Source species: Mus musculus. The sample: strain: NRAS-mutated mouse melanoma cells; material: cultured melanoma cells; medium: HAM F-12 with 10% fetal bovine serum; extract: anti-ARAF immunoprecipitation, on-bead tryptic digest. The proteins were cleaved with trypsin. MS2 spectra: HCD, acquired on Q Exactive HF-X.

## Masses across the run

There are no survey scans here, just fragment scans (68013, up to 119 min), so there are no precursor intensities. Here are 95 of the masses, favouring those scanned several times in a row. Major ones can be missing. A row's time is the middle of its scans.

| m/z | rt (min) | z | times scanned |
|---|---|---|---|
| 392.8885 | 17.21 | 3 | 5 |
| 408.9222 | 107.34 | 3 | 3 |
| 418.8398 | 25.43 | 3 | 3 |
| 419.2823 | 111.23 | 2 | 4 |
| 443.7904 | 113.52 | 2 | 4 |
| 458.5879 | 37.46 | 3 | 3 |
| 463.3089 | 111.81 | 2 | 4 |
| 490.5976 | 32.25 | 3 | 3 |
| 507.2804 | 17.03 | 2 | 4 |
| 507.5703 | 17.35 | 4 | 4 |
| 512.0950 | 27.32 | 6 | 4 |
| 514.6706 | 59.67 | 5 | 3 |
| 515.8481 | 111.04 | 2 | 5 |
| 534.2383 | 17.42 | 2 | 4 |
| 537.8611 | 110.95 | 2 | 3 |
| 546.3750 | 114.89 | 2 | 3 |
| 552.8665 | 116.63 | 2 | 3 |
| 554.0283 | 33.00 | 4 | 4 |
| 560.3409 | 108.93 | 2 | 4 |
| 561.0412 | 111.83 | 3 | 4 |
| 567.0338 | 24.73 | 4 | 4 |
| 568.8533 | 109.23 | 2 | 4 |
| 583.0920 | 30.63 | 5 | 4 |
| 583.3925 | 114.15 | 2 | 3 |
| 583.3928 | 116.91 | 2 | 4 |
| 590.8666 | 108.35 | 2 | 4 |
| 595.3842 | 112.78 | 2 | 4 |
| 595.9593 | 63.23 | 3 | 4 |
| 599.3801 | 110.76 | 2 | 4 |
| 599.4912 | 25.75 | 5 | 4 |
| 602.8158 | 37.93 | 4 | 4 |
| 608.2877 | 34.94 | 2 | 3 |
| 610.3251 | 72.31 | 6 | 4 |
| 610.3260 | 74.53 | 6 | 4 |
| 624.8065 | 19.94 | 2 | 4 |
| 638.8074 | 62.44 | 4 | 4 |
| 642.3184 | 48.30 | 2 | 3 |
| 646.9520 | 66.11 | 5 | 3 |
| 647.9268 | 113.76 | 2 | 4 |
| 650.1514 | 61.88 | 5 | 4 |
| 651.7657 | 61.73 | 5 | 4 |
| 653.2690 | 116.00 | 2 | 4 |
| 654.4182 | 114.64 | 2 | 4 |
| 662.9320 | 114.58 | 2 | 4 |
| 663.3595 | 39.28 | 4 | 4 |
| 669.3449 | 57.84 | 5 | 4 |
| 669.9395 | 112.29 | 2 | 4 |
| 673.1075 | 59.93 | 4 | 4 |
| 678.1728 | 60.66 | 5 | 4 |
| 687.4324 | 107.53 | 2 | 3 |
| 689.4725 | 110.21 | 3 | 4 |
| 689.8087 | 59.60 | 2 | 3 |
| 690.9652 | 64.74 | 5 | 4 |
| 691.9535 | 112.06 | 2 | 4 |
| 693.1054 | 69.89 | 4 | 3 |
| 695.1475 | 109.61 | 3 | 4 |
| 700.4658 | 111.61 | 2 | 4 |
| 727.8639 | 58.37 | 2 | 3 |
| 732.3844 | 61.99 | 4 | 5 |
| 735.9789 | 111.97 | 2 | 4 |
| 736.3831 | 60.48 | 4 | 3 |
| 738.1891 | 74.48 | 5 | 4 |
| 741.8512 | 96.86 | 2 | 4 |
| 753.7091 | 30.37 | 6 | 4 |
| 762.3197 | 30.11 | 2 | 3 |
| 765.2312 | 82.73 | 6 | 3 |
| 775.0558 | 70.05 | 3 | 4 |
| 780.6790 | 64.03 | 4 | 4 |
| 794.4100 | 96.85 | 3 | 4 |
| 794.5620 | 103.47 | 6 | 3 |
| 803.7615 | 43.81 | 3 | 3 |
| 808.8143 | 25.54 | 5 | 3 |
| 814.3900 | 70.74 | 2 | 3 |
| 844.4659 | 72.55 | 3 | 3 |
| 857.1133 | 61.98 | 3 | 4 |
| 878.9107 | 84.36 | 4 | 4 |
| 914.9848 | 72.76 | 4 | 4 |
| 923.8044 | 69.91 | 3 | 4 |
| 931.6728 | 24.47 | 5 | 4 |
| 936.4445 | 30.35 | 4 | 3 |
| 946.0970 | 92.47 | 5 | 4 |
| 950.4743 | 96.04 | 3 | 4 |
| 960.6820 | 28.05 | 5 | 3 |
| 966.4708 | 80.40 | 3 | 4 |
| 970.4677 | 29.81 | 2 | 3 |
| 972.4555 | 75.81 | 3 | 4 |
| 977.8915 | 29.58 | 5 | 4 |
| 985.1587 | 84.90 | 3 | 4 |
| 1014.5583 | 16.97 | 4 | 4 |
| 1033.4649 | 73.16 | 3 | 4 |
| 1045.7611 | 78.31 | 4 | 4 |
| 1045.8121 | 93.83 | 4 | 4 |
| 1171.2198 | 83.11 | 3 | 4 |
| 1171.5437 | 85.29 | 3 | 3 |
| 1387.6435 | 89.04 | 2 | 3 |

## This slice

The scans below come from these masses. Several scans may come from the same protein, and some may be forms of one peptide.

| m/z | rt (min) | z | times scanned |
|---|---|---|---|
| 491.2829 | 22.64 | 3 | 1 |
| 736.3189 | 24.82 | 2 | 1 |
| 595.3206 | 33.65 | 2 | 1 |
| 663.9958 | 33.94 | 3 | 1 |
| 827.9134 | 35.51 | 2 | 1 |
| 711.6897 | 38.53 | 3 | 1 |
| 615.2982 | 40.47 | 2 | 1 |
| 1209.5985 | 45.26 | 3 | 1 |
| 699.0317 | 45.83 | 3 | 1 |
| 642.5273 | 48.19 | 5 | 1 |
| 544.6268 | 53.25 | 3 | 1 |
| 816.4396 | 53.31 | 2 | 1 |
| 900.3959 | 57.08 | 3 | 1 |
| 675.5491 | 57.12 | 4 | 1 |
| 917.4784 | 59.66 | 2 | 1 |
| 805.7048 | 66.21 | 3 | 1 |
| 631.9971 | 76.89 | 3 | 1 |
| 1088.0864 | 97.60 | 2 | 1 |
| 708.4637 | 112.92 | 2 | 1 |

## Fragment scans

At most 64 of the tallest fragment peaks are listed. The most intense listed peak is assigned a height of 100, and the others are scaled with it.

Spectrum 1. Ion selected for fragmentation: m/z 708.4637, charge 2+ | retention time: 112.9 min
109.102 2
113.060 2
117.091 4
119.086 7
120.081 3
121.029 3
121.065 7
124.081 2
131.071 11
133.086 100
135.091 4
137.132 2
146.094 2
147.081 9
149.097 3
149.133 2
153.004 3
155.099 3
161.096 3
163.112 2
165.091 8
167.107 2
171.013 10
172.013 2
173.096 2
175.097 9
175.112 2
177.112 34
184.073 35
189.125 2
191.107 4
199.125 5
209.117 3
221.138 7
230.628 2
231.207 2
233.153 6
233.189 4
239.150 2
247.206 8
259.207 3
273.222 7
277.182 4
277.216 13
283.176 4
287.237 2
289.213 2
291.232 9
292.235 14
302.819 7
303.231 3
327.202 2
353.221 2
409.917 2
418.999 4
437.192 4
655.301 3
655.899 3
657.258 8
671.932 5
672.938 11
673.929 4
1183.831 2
Ion assignments: nothing assigned
Top hit: unassigned

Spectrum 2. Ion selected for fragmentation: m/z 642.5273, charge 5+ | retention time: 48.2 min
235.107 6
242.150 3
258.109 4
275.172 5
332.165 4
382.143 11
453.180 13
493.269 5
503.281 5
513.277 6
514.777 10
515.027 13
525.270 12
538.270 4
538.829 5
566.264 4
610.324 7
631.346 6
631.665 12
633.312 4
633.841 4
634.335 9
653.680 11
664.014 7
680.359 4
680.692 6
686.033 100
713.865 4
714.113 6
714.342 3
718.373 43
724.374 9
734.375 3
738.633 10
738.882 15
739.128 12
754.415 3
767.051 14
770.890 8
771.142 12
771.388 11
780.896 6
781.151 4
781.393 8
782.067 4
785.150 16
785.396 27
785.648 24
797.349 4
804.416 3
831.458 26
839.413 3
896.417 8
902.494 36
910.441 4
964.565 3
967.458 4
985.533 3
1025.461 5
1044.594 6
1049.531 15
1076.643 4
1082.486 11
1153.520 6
Ion assignments:
- 754.415: y7
- 964.565: y9 +PL
- 653.680: y19(3+)
- 686.033: y20(3+) +P
- 767.051: y23(3+) +GAD
- 258.109: b3 +AGE
- 513.277: b5 +VR
- 610.324: b6 +P
- 724.374: b7 +N
- 781.393: b8 +G
- 910.441: b9 +E
- 967.458: b10 +G
- 1153.520: b12 +AD
Top hit: AGEVRPNGEGADPGGGRSYGGFRPLPSALPNR
Confidence: high
From: Zinc finger protein 219 (Znf219, Q6IQX8)
Probably co-isolated: SFM[Oxidation]ALSQDIQK (2+, m/z 642.32): b2 235.107, y2 275.172, b3 382.143, b4 453.180, y4 503.281, b5 566.264, y6 718.373, y7 831.458, y8 902.494, y9 1049.531

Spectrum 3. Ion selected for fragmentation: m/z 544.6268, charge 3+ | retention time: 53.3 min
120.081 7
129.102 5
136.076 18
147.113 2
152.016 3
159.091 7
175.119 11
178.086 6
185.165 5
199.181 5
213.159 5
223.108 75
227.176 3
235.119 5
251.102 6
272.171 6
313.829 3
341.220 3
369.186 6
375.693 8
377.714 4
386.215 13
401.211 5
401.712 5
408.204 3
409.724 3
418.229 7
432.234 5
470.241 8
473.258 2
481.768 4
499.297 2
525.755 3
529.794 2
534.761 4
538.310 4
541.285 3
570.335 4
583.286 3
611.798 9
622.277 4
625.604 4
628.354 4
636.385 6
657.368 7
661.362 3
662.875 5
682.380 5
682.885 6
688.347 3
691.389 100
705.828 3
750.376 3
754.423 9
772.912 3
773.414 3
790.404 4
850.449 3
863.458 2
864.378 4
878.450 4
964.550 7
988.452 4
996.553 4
Ion assignments:
- 175.119: y1 +R
- 386.215: y3 +PN
- 499.297: y4 +L
- 570.335: y5 +A
- 657.368: y6 +S
- 754.423: y7 +P
- 377.714: y7(2+)
- 964.550: y9 +PL
- 662.875: y12(2+) +GFR
- 691.389: y13(2+) +G
- 772.912: y14(2+) +Y
- 251.102: b2 +SY
- 878.450: b8
- 369.186: y3-NH3
- 682.380: y13-H2O(2+)
- 223.108: a2
- 120.081: immonium F
- 136.076: immonium Y
- 682.885: y13-H2O(2+) 13C
- 773.414: y14(2+) 13C
Top hit: SYGGFRPLPSALPNR
Confidence: very high
From: Zinc finger protein 219 (Znf219, Q6IQX8)

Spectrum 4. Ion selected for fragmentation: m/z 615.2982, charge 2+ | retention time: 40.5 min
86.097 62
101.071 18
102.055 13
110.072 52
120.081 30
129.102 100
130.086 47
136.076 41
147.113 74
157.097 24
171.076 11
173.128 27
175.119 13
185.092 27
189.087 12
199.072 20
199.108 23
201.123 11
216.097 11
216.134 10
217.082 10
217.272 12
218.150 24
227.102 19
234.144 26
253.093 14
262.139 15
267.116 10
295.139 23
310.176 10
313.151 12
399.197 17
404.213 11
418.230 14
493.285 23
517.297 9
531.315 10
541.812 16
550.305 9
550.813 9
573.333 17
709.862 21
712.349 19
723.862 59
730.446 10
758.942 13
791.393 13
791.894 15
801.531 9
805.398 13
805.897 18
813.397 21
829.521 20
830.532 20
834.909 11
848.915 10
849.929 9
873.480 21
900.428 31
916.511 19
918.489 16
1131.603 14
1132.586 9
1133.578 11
Ion assignments:
- 147.113: y1 +K
- 310.176: y2 +Y
- 712.349: y6
- 813.397: y7 +T
- 900.428: y8 +S
- 217.082: b2 +ES
- 129.102: y1-H2O
- 130.086: y1-NH3
- 199.072: b2-H2O
- 102.055: a1
- 189.087: a2
- 86.097: immonium L/I
- 136.076: immonium Y
Top hit: ESLSTSSDLYK
Confidence: very high
From: Pumilio homolog 2 (Pum2, Q80U58)

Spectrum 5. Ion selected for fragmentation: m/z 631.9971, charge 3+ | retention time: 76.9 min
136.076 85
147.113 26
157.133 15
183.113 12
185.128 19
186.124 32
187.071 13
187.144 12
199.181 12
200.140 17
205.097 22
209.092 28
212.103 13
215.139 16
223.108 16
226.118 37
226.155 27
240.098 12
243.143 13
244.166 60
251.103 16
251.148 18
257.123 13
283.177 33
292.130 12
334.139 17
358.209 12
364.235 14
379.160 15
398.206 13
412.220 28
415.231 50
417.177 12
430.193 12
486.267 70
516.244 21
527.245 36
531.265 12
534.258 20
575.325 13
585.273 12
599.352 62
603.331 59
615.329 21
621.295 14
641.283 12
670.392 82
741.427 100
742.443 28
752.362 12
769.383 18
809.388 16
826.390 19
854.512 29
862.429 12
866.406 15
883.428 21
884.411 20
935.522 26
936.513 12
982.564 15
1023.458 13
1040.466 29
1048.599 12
Ion assignments:
- 147.113: y1 +K
- 244.166: y2 +P
- 358.209: y3 +N
- 415.231: y4 +G
- 486.267: y5 +A
- 599.352: y6 +L
- 670.392: y7 +A
- 741.427: y8 +A
- 854.512: y9 +L
- 982.564: y10 +Q
- 205.097: b2 +FG
- 334.139: b3 +E
- 534.258: b5 +TV
- 621.295: b6 +S
- 1040.466: b9 +YQQ
- 226.155: y2-H2O
- 398.206: y4-NH3
- 417.177: b4-H2O
- 516.244: b5-H2O
- 157.133: int. LA-CO
- 185.128: int. LA
- 187.071: int. GE
- 212.103: int. NP
- 223.108: int. SY-CO
- 251.103: int. SY
- 257.123: int. QQ
- 292.130: int. YQ
- 379.160: int. SYQ
- 136.076: immonium Y
Top hit: FGETVSYQQLAALAGNPK
Confidence: very high
From: Methylated-DNA--protein-cysteine methyltransferase (Mgmt, P26187)

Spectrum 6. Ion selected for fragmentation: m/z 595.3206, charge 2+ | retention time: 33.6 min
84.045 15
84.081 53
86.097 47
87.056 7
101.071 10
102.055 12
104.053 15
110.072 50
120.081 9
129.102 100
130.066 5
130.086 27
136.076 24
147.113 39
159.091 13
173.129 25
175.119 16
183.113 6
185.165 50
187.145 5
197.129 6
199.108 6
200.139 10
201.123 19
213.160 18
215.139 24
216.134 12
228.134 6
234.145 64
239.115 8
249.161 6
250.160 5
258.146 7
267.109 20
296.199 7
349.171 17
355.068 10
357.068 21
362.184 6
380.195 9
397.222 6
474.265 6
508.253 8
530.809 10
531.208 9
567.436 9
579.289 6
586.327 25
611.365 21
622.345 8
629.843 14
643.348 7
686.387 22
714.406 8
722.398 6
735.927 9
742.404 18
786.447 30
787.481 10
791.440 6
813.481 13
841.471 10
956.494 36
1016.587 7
Ion assignments:
- 147.113: y1 +K
- 234.145: y2 +S
- 349.171: y3 +D
- 579.289: y5 +MV
- 249.161: b5(2+)
- 611.365: b6 +N
- 742.404: b7 +M
- 841.471: b8 +V
- 956.494: b9 +D
- 129.102: y1-H2O
- 130.086: y1-NH3
- 216.134: y2-H2O
- 714.406: a7
- 813.481: a8
- 84.081: immonium K-NH3
- 86.097: immonium L/I
- 87.056: immonium N
- 104.053: immonium M
Top hit: RGLAVNMVDSK
Confidence: very high
From: ATP-dependent RNA helicase DDX19A (Ddx19a, Q61655)

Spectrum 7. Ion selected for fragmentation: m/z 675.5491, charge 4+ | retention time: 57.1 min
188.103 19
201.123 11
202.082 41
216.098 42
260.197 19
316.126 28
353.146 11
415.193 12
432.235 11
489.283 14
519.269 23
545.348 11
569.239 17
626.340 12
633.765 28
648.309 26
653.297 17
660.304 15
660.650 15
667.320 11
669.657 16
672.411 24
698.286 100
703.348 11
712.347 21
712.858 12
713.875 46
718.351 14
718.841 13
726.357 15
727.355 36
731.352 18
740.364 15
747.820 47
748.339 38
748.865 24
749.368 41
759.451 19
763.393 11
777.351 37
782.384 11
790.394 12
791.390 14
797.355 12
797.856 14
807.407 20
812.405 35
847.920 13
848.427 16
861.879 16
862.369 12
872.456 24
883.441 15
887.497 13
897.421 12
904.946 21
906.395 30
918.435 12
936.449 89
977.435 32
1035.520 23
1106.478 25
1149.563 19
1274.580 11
Ion assignments:
- 432.235: y3 +WAR
- 519.269: y4 +S
- 648.309: y5 +E
- 777.351: y6 +E
- 906.395: y7 +E
- 977.435: y8 +A
- 1106.478: y9 +E
- 653.297: b5
- 569.239: b9(2+)
- 633.765: b10(2+) +E
- 698.286: b11(2+) +E
- 747.820: b12(2+) +V
- 797.355: b13(2+) +V
- 861.879: b14(2+) +E
- 862.369: b7-NH3
- 797.856: b13(2+) 13C
Top hit: HRTEEPEEEEEVVEAEEESWAR
Confidence: very high
From: Zinc finger protein 219 (Znf219, Q6IQX8)
Probably co-isolated: SNNVEM[Oxidation]DWVLK (2+, m/z 675.82): b2 202.082, y2 260.197, b3 316.126, b4 415.193, y4 545.348, y6 807.407, y7 936.449, y8 1035.520, y9 1149.563

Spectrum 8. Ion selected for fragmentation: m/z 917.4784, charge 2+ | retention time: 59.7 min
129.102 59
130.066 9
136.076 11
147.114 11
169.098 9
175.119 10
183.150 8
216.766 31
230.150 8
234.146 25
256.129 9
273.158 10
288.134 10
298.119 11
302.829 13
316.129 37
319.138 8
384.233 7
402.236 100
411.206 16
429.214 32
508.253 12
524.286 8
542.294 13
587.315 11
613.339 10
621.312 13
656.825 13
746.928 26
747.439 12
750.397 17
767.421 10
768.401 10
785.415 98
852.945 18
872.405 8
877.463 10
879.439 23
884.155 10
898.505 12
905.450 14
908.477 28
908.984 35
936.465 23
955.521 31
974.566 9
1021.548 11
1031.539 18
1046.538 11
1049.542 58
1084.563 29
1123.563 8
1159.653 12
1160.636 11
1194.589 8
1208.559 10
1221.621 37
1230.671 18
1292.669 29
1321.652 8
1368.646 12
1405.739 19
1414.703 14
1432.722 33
Ion assignments:
- 147.114: y1 +K
- 234.146: y2 +S
- 402.236: y4 +PA
- 587.315: y6 +GQ
- 785.415: y8 +PT
- 898.505: y9 +I
- 955.521: y10 +G
- 1084.563: y11 +E
- 1221.621: y12 +H
- 1292.669: y13 +A
- 1405.739: y14 +L
- 852.945: y16(2+) +WL
- 316.129: b2 +EW
- 429.214: b3 +L
- 542.294: b4 +L
- 613.339: b5 +A
- 750.397: b6 +H
- 879.439: b7 +E
- 936.465: b8 +G
- 1049.542: b9 +I
- 1432.722: b13
- 129.102: y1-H2O
- 768.401: y8-NH3
- 298.119: b2-H2O
- 411.206: b3-H2O
- 524.286: b4-H2O
- 1031.539: b9-H2O
- 1414.703: b13-H2O
- 288.134: a2
- 1021.548: a9
- 908.477: precursor-H2O(2+)
- 169.098: int. PA
- 256.129: int. PTG
- 908.984: precursor-H2O(2+) 13C
Top hit: EWLLAHEGIPTGQPASK
Confidence: very high
From: Methylated-DNA--protein-cysteine methyltransferase (Mgmt, P26187)

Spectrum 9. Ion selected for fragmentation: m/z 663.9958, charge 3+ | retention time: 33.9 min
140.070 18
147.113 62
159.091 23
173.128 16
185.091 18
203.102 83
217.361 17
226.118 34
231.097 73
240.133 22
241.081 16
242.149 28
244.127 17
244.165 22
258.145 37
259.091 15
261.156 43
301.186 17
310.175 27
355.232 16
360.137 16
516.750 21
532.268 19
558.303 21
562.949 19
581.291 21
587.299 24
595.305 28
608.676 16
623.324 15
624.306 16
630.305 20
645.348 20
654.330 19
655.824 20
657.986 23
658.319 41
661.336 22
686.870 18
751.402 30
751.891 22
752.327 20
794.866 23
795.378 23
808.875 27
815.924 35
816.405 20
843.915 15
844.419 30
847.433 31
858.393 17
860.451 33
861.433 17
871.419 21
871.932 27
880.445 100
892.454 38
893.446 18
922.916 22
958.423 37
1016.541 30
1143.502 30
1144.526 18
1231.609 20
Ion assignments:
- 147.113: y1 +K
- 261.156: y2 +N
- 244.165: y4(2+) +LL
- 751.402: y13(2+)
- 815.924: y14(2+) +E
- 880.445: y15(2+) +E
- 587.299: y15(3+)
- 231.097: b2 +TE
- 360.137: b3 +E
- 752.327: b13(2+)
- 808.875: b14(2+) +L
- 244.127: y2-NH3
- 871.932: y15-NH3(2+)
- 203.102: a2
- 657.986: precursor-H2O(3+)
- 658.319: precursor-NH3(3+)
Top hit: TEEEEKEDRAAQSLLNK
Confidence: very high
From: ATP-dependent RNA helicase DDX19A (Ddx19a, Q61655)

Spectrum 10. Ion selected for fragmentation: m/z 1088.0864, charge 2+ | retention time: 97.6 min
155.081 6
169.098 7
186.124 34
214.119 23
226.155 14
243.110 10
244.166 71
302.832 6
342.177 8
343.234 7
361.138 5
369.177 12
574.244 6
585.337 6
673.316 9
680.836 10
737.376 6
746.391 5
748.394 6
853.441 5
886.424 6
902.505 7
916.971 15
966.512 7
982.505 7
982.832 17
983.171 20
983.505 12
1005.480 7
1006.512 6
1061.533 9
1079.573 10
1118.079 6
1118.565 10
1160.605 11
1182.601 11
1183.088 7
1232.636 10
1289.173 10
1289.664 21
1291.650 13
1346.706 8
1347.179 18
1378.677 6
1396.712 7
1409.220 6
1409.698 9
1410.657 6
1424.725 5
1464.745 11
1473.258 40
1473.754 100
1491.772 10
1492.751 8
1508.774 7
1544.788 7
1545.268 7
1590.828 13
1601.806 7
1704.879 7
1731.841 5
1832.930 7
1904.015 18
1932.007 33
Ion assignments:
- 244.166: y2 +PK
- 343.234: y3 +V
- 585.337: y5 +NQ
- 1160.605: b11
- 1291.650: b12 +M
- 1378.677: b13 +S
- 1491.772: b14 +L
- 746.391: b14(2+)
- 1590.828: b15 +V
- 1704.879: b16 +N
- 1832.930: b17 +Q
- 916.971: b17(2+)
- 1932.007: b18 +V
- 966.512: b18(2+)
- 226.155: y2-H2O
- 169.098: b2-H2O
- 680.836: b13-H2O(2+)
- 1473.754: b14-H2O
- 737.376: b14-H2O(2+)
- 1006.512: b19-NH3(2+)
- 1904.015: a18
- 1079.573: precursor-NH3(2+)
- 186.124: int. VN-CO
- 214.119: int. VN
- 243.110: int. NQ
- 342.177: int. VNQ
Top hit: VSADNTVGRFLMSLVNQVPK
Confidence: high
From: Eukaryotic translation initiation factor 3 subunit F (Eif3f, Q9DCH4)

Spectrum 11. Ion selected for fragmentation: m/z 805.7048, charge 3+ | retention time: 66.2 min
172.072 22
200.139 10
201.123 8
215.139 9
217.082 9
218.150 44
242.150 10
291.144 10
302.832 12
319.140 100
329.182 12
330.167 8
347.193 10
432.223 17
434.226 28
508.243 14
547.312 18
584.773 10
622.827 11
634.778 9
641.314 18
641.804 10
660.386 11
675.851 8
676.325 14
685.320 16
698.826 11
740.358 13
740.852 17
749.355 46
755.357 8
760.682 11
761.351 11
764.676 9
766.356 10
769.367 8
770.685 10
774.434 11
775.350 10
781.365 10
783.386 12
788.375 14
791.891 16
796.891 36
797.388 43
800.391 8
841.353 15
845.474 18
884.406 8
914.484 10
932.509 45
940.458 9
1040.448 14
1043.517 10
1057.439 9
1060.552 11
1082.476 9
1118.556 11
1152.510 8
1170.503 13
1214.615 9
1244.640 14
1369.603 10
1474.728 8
Ion assignments: nothing assigned
Top hit: not identified

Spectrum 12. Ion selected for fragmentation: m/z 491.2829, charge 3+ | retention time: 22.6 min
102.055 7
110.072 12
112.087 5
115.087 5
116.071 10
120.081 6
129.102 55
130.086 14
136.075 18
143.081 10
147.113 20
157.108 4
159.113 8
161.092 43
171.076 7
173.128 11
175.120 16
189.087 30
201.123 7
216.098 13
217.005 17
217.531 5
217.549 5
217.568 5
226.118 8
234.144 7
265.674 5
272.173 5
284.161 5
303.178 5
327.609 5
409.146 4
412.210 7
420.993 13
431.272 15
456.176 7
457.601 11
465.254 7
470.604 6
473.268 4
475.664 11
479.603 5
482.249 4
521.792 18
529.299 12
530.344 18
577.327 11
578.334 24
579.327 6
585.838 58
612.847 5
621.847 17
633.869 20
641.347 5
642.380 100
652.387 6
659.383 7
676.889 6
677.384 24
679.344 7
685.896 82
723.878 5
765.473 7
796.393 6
Ion assignments:
- 147.113: y1 +K
- 431.272: y3 +QR
- 530.344: y4 +V
- 265.674: y4(2+)
- 659.383: y5 +E
- 529.299: y8(2+) +RQN
- 585.838: y9(2+) +L
- 642.380: y10(2+) +L
- 685.896: y11(2+) +S
- 457.601: y11(3+)
- 189.087: b2 +TS
- 129.102: y1-H2O
- 130.086: y1-NH3
- 577.327: y9-NH3(2+)
- 633.869: y10-NH3(2+)
- 676.889: y11-H2O(2+)
- 677.384: y11-NH3(2+)
- 171.076: b2-H2O
- 284.161: b3-H2O
- 161.092: a2
- 173.128: int. SL-CO
- 201.123: int. SL
- 102.055: immonium E
- 112.087: immonium R-NH3
Top hit: TSLLRQNEVQRK
Confidence: very high
From: UAP56-interacting factor (Fyttd1, Q91Z49)

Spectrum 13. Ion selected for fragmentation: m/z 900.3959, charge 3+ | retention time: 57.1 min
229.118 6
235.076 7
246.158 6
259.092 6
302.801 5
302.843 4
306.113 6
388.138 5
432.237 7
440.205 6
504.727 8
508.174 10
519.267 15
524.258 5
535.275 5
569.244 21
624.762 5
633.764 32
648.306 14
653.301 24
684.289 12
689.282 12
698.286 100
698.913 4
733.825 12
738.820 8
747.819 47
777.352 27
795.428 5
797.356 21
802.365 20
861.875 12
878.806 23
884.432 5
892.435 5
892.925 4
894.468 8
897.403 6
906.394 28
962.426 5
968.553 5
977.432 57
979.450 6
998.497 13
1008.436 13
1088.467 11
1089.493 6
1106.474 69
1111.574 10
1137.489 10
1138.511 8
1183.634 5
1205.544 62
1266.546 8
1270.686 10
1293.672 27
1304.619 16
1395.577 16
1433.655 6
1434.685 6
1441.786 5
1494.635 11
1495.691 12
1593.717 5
Same neutral mass as scan 7, at another charge and at about the same time. The peaks in common include that scan's b14(2+), y3, y4, y5, y6, y7, y8 and y9.
Ion assignments:
- 246.158: y2 +AR
- 432.237: y3 +W
- 519.267: y4 +S
- 648.306: y5 +E
- 777.352: y6 +E
- 906.394: y7 +E
- 977.432: y8 +A
- 1106.474: y9 +E
- 1205.544: y10 +V
- 1304.619: y11 +V
- 1433.655: y12 +E
- 1088.467: y18(2+)
- 524.258: b4
- 653.301: b5 +E
- 440.205: b7(2+) +PE
- 1008.436: b8 +E
- 504.727: b8(2+)
- 1137.489: b9 +E
- 569.244: b9(2+)
- 633.764: b10(2+) +E
- 1395.577: b11 +E
- 698.286: b11(2+)
- 1494.635: b12 +V
- 747.819: b12(2+)
- 1593.717: b13 +V
- 797.356: b13(2+)
- 861.875: b14(2+) +E
- 897.403: b15(2+) +A
- 624.762: b10-H2O(2+)
- 689.282: b11-H2O(2+)
- 738.820: b12-H2O(2+)
- 229.118: int. EV
- 259.092: int. EE
- 388.138: int. EEE
Top hit: HRTEEPEEEEEVVEAEEESWAR
Confidence: very high
From: Zinc finger protein 219 (Znf219, Q6IQX8)

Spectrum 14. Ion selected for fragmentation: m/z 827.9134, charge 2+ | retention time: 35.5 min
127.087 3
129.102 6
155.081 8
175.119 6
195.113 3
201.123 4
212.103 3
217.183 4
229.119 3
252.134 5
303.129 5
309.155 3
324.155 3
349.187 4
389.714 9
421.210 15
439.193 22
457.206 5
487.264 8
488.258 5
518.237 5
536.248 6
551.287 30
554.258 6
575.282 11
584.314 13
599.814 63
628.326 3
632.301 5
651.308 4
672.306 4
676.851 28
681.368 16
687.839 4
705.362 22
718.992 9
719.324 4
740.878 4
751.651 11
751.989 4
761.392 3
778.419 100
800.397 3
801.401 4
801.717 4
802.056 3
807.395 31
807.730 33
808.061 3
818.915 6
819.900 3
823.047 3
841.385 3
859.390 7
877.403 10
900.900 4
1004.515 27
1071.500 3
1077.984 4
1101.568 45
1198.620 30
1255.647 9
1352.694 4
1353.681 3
Ion assignments:
- 175.119: y1 +R
- 487.264: y4 +PSQ
- 584.314: y5 +P
- 681.368: y6 +P
- 778.419: y7 +P
- 1004.515: y9 +PE
- 1101.568: y10 +P
- 551.287: y10(2+)
- 1198.620: y11 +P
- 599.814: y11(2+)
- 1255.647: y12 +G
- 628.326: y12(2+)
- 1352.694: y13 +P
- 676.851: y13(2+)
- 705.362: y14(2+) +G
- 740.878: y15(2+) +A
- 303.129: b4
- 457.206: b6 +PG
- 554.258: b7 +P
- 651.308: b8 +P
- 877.403: b10 +PE
- 1071.500: b12 +PP
- 761.392: y7-NH3
- 439.193: b6-H2O
- 536.248: b7-H2O
- 859.390: b10-H2O
- 127.087: int. GP-CO
- 155.081: int. GP
- 195.113: int. PP
- 212.103: int. GPG
- 252.134: int. PGP
- 309.155: int. GPGP
- 324.155: int. PPE
- 349.187: int. PGPP
- 421.210: int. PPPE
- 575.282: int. PGPPPE
Top hit: SSAGPGPPPEPPPPSQR
Confidence: very high
From: Zinc finger protein 219 (Znf219, Q6IQX8)

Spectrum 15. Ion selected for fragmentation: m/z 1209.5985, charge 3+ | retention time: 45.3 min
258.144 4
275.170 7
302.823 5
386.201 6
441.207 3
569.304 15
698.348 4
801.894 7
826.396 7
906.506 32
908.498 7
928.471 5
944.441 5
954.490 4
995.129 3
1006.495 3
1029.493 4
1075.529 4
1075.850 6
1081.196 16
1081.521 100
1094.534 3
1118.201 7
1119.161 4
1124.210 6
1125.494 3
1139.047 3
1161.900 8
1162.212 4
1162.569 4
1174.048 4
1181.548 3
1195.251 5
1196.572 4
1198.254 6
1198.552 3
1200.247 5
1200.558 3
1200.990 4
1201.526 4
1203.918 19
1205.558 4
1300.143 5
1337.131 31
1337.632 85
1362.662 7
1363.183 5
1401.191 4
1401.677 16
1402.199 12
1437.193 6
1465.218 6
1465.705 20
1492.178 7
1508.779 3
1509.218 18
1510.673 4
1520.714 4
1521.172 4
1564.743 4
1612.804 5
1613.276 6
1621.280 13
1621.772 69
Ion assignments:
- 1029.493: y11
- 801.894: y17(2+)
- 1174.048: y24(2+)
- 1337.131: y27(2+) +PTQ
- 1401.191: y28(2+) +K
- 1465.218: y30(2+) +GA
- 1621.280: y33(2+) +PQS
- 258.144: b3 +GSL
- 386.201: b4 +Q
- 698.348: b7 +PQS
- 826.396: b9 +GA
- 954.490: b10 +K
- 1612.804: y33-NH3(2+)
- 1162.569: b24-NH3(2+)
- 1203.918: precursor-NH3(3+)
- 1337.632: y27(2+) 13C
Top hit: GSLQPQSGAKPTQASATWVEGTASTRPPSSSTGPGSR
Confidence: low
From: Zinc finger protein 219 (Znf219, Q6IQX8), if the peptide is right

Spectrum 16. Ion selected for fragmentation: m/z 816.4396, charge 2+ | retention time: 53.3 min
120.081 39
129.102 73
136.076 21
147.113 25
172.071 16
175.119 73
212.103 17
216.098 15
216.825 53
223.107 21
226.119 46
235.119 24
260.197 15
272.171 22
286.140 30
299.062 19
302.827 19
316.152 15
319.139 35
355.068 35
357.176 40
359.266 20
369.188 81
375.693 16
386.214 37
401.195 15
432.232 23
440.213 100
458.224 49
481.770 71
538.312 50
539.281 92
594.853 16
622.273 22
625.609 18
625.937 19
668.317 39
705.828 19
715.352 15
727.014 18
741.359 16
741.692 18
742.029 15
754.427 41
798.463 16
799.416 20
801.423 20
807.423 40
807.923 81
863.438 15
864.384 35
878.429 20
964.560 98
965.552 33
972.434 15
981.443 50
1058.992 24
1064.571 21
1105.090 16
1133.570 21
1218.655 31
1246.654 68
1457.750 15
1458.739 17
Same neutral mass as scan 3, at another charge and at about the same time. The peaks in common include that scan's y1, y3, y7 and y9.
Ion assignments:
- 175.119: y1 +R
- 386.214: y3 +PN
- 754.427: y7
- 964.560: y9 +PL
- 668.317: b6
- 1133.570: b11
- 1246.654: b12 +L
- 1457.750: b14 +PN
- 369.188: y3-NH3
- 223.107: a2
- 1218.655: a12
- 807.423: precursor-H2O(2+)
- 807.923: precursor-NH3(2+)
- 120.081: immonium F
- 136.076: immonium Y
Top hit: SYGGFRPLPSALPNR
Confidence: high
From: Zinc finger protein 219 (Znf219, Q6IQX8)

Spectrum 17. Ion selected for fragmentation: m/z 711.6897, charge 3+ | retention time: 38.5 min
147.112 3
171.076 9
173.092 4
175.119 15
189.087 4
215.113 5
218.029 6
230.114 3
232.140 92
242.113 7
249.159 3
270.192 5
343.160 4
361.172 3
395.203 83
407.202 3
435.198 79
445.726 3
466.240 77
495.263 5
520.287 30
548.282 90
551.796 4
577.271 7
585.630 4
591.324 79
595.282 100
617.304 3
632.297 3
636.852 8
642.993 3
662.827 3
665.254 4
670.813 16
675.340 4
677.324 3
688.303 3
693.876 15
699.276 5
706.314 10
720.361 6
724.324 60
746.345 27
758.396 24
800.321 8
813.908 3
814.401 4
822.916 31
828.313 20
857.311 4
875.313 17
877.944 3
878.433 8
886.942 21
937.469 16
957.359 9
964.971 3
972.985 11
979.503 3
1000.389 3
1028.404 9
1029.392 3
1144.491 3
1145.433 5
Ion assignments:
- 175.119: y1 +R
- 232.140: y2 +G
- 675.340: y6
- 445.726: y9(2+) +GGT
- 495.263: y10(2+) +V
- 551.796: y11(2+) +L
- 636.852: y13(2+) +GL
- 693.876: y14(2+) +N
- 758.396: y15(2+) +E
- 822.916: y16(2+) +E
- 886.942: y17(2+) +Q
- 937.469: y18(2+) +T
- 972.985: y19(2+) +A
- 189.087: b2 +ST
- 361.172: b4 +AT
- 215.113: y2-NH3
- 813.908: y16-H2O(2+)
- 814.401: y16-NH3(2+)
- 877.944: y17-H2O(2+)
- 878.433: y17-NH3(2+)
- 171.076: b2-H2O
- 242.113: b3-H2O
- 343.160: b4-H2O
Top hit: STATQEENGLLVGGTRSEAGR
Confidence: very high
From: Zinc finger protein 219 (Znf219, Q6IQX8)

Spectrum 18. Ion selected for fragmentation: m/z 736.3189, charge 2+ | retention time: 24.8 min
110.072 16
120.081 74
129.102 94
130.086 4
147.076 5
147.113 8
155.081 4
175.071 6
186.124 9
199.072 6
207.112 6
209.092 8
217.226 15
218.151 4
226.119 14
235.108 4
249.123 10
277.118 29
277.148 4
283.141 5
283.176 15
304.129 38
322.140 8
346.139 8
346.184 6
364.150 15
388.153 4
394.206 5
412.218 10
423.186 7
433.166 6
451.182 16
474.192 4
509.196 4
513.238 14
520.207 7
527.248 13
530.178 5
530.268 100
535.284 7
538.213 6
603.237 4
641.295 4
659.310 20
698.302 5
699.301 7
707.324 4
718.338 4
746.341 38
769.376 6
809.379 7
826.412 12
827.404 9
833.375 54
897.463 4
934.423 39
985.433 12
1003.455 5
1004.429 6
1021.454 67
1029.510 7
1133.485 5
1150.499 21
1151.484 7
Ion assignments:
- 346.184: y3 +GRN
- 530.268: y5 +PS
- 659.310: y6 +E
- 746.341: y7 +S
- 833.375: y8 +S
- 934.423: y9 +T
- 1021.454: y10 +S
- 1150.499: y11 +E
- 175.071: b2 +SS
- 322.140: b3 +F
- 451.182: b4 +E
- 538.213: b5 +S
- 513.238: y5-NH3
- 641.295: y6-H2O
- 1004.429: y10-NH3
- 304.129: b3-H2O
- 520.207: b5-H2O
- 147.076: a2
- 423.186: a4
- 207.112: int. SF-CO
- 235.108: int. SF
- 249.123: int. FE-CO
- 277.118: int. FE
- 346.139: int. SFE-H2O
- 364.150: int. SFE
- 120.081: immonium F
Top hit: SSFESTSSEPSGRN
Confidence: very high
From: Methylated-DNA--protein-cysteine methyltransferase (Mgmt, P26187)

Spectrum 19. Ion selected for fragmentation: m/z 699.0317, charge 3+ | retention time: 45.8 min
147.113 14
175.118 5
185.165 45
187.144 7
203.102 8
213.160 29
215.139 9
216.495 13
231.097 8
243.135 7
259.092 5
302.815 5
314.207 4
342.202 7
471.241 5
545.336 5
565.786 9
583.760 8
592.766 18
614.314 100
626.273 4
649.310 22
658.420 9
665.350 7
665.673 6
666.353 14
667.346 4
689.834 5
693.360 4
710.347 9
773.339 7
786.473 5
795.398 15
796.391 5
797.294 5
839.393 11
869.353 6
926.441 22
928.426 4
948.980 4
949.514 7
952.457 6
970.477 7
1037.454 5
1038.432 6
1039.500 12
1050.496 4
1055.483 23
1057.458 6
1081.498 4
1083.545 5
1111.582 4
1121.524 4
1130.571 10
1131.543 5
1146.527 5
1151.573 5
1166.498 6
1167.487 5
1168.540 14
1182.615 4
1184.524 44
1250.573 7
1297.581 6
Ion assignments:
- 147.113: y1 +K
- 545.336: y4 +LRE
- 658.420: y5 +I
- 786.473: y6 +Q
- 1151.573: y9 +SDY
- 948.980: y15(2+)
- 1146.527: b10
- 665.350: y11-H2O(2+)
- 693.360: precursor-NH3(3+)
Top hit: TPTYREPVSDYQILREK
Confidence: high
From: Transcription initiation factor TFIID subunit 8 (Taf8, Q9EQH4)

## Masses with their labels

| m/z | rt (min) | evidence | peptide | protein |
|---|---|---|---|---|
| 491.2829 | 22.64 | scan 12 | TSLLRQNEVQRK | Fyttd1 |
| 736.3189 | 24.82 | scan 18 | SSFESTSSEPSGRN | Mgmt |
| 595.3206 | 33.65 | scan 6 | RGLAVNMVDSK | Ddx19a |
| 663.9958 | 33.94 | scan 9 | TEEEEKEDRAAQSLLNK | Ddx19a |
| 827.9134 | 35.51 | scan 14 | SSAGPGPPPEPPPPSQR | Znf219 |
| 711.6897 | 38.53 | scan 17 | STATQEENGLLVGGTRSEAGR | Znf219 |
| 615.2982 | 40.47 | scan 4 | ESLSTSSDLYK | Pum2 |
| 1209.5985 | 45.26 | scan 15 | GSLQPQSGAKPTQASATWVEGTASTRPPSSSTGPGSR (uncertain) | Znf219, if the peptide is right |
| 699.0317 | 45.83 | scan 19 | TPTYREPVSDYQILREK | Taf8 |
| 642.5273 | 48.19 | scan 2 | AGEVRPNGEGADPGGGRSYGGFRPLPSALPNR | Znf219 |
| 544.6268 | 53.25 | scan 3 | SYGGFRPLPSALPNR | Znf219 |
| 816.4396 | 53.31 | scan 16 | SYGGFRPLPSALPNR | Znf219 |
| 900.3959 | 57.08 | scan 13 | HRTEEPEEEEEVVEAEEESWAR | Znf219 |
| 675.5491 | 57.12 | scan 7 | HRTEEPEEEEEVVEAEEESWAR | Znf219 |
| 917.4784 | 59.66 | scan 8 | EWLLAHEGIPTGQPASK | Mgmt |
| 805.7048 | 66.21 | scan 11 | unknown | - |
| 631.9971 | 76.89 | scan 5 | FGETVSYQQLAALAGNPK | Mgmt |
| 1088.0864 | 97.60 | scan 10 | VSADNTVGRFLMSLVNQVPK | Eif3f |
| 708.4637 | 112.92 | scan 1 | unknown | - |

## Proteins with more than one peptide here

- Scans 2, 3, 7, 13, 14, 16 and 17: 5 peptides of Zinc finger protein 219 (Znf219, Q6IQX8). These scans cover residues 389-420, 424-445, 476-496 and 557-573 of its 726 residues. Scan 15 may belong here too.
- Scans 5, 8 and 18: 3 peptides of Methylated-DNA--protein-cysteine methyltransferase (Mgmt, P26187). These scans cover residues 112-129, 171-187 and 198-211 of its 211 residues.
- Scans 6 and 9: 2 peptides of ATP-dependent RNA helicase DDX19A (Ddx19a, Q61655). These scans cover residues 47-63 and 435-445 of its 478 residues.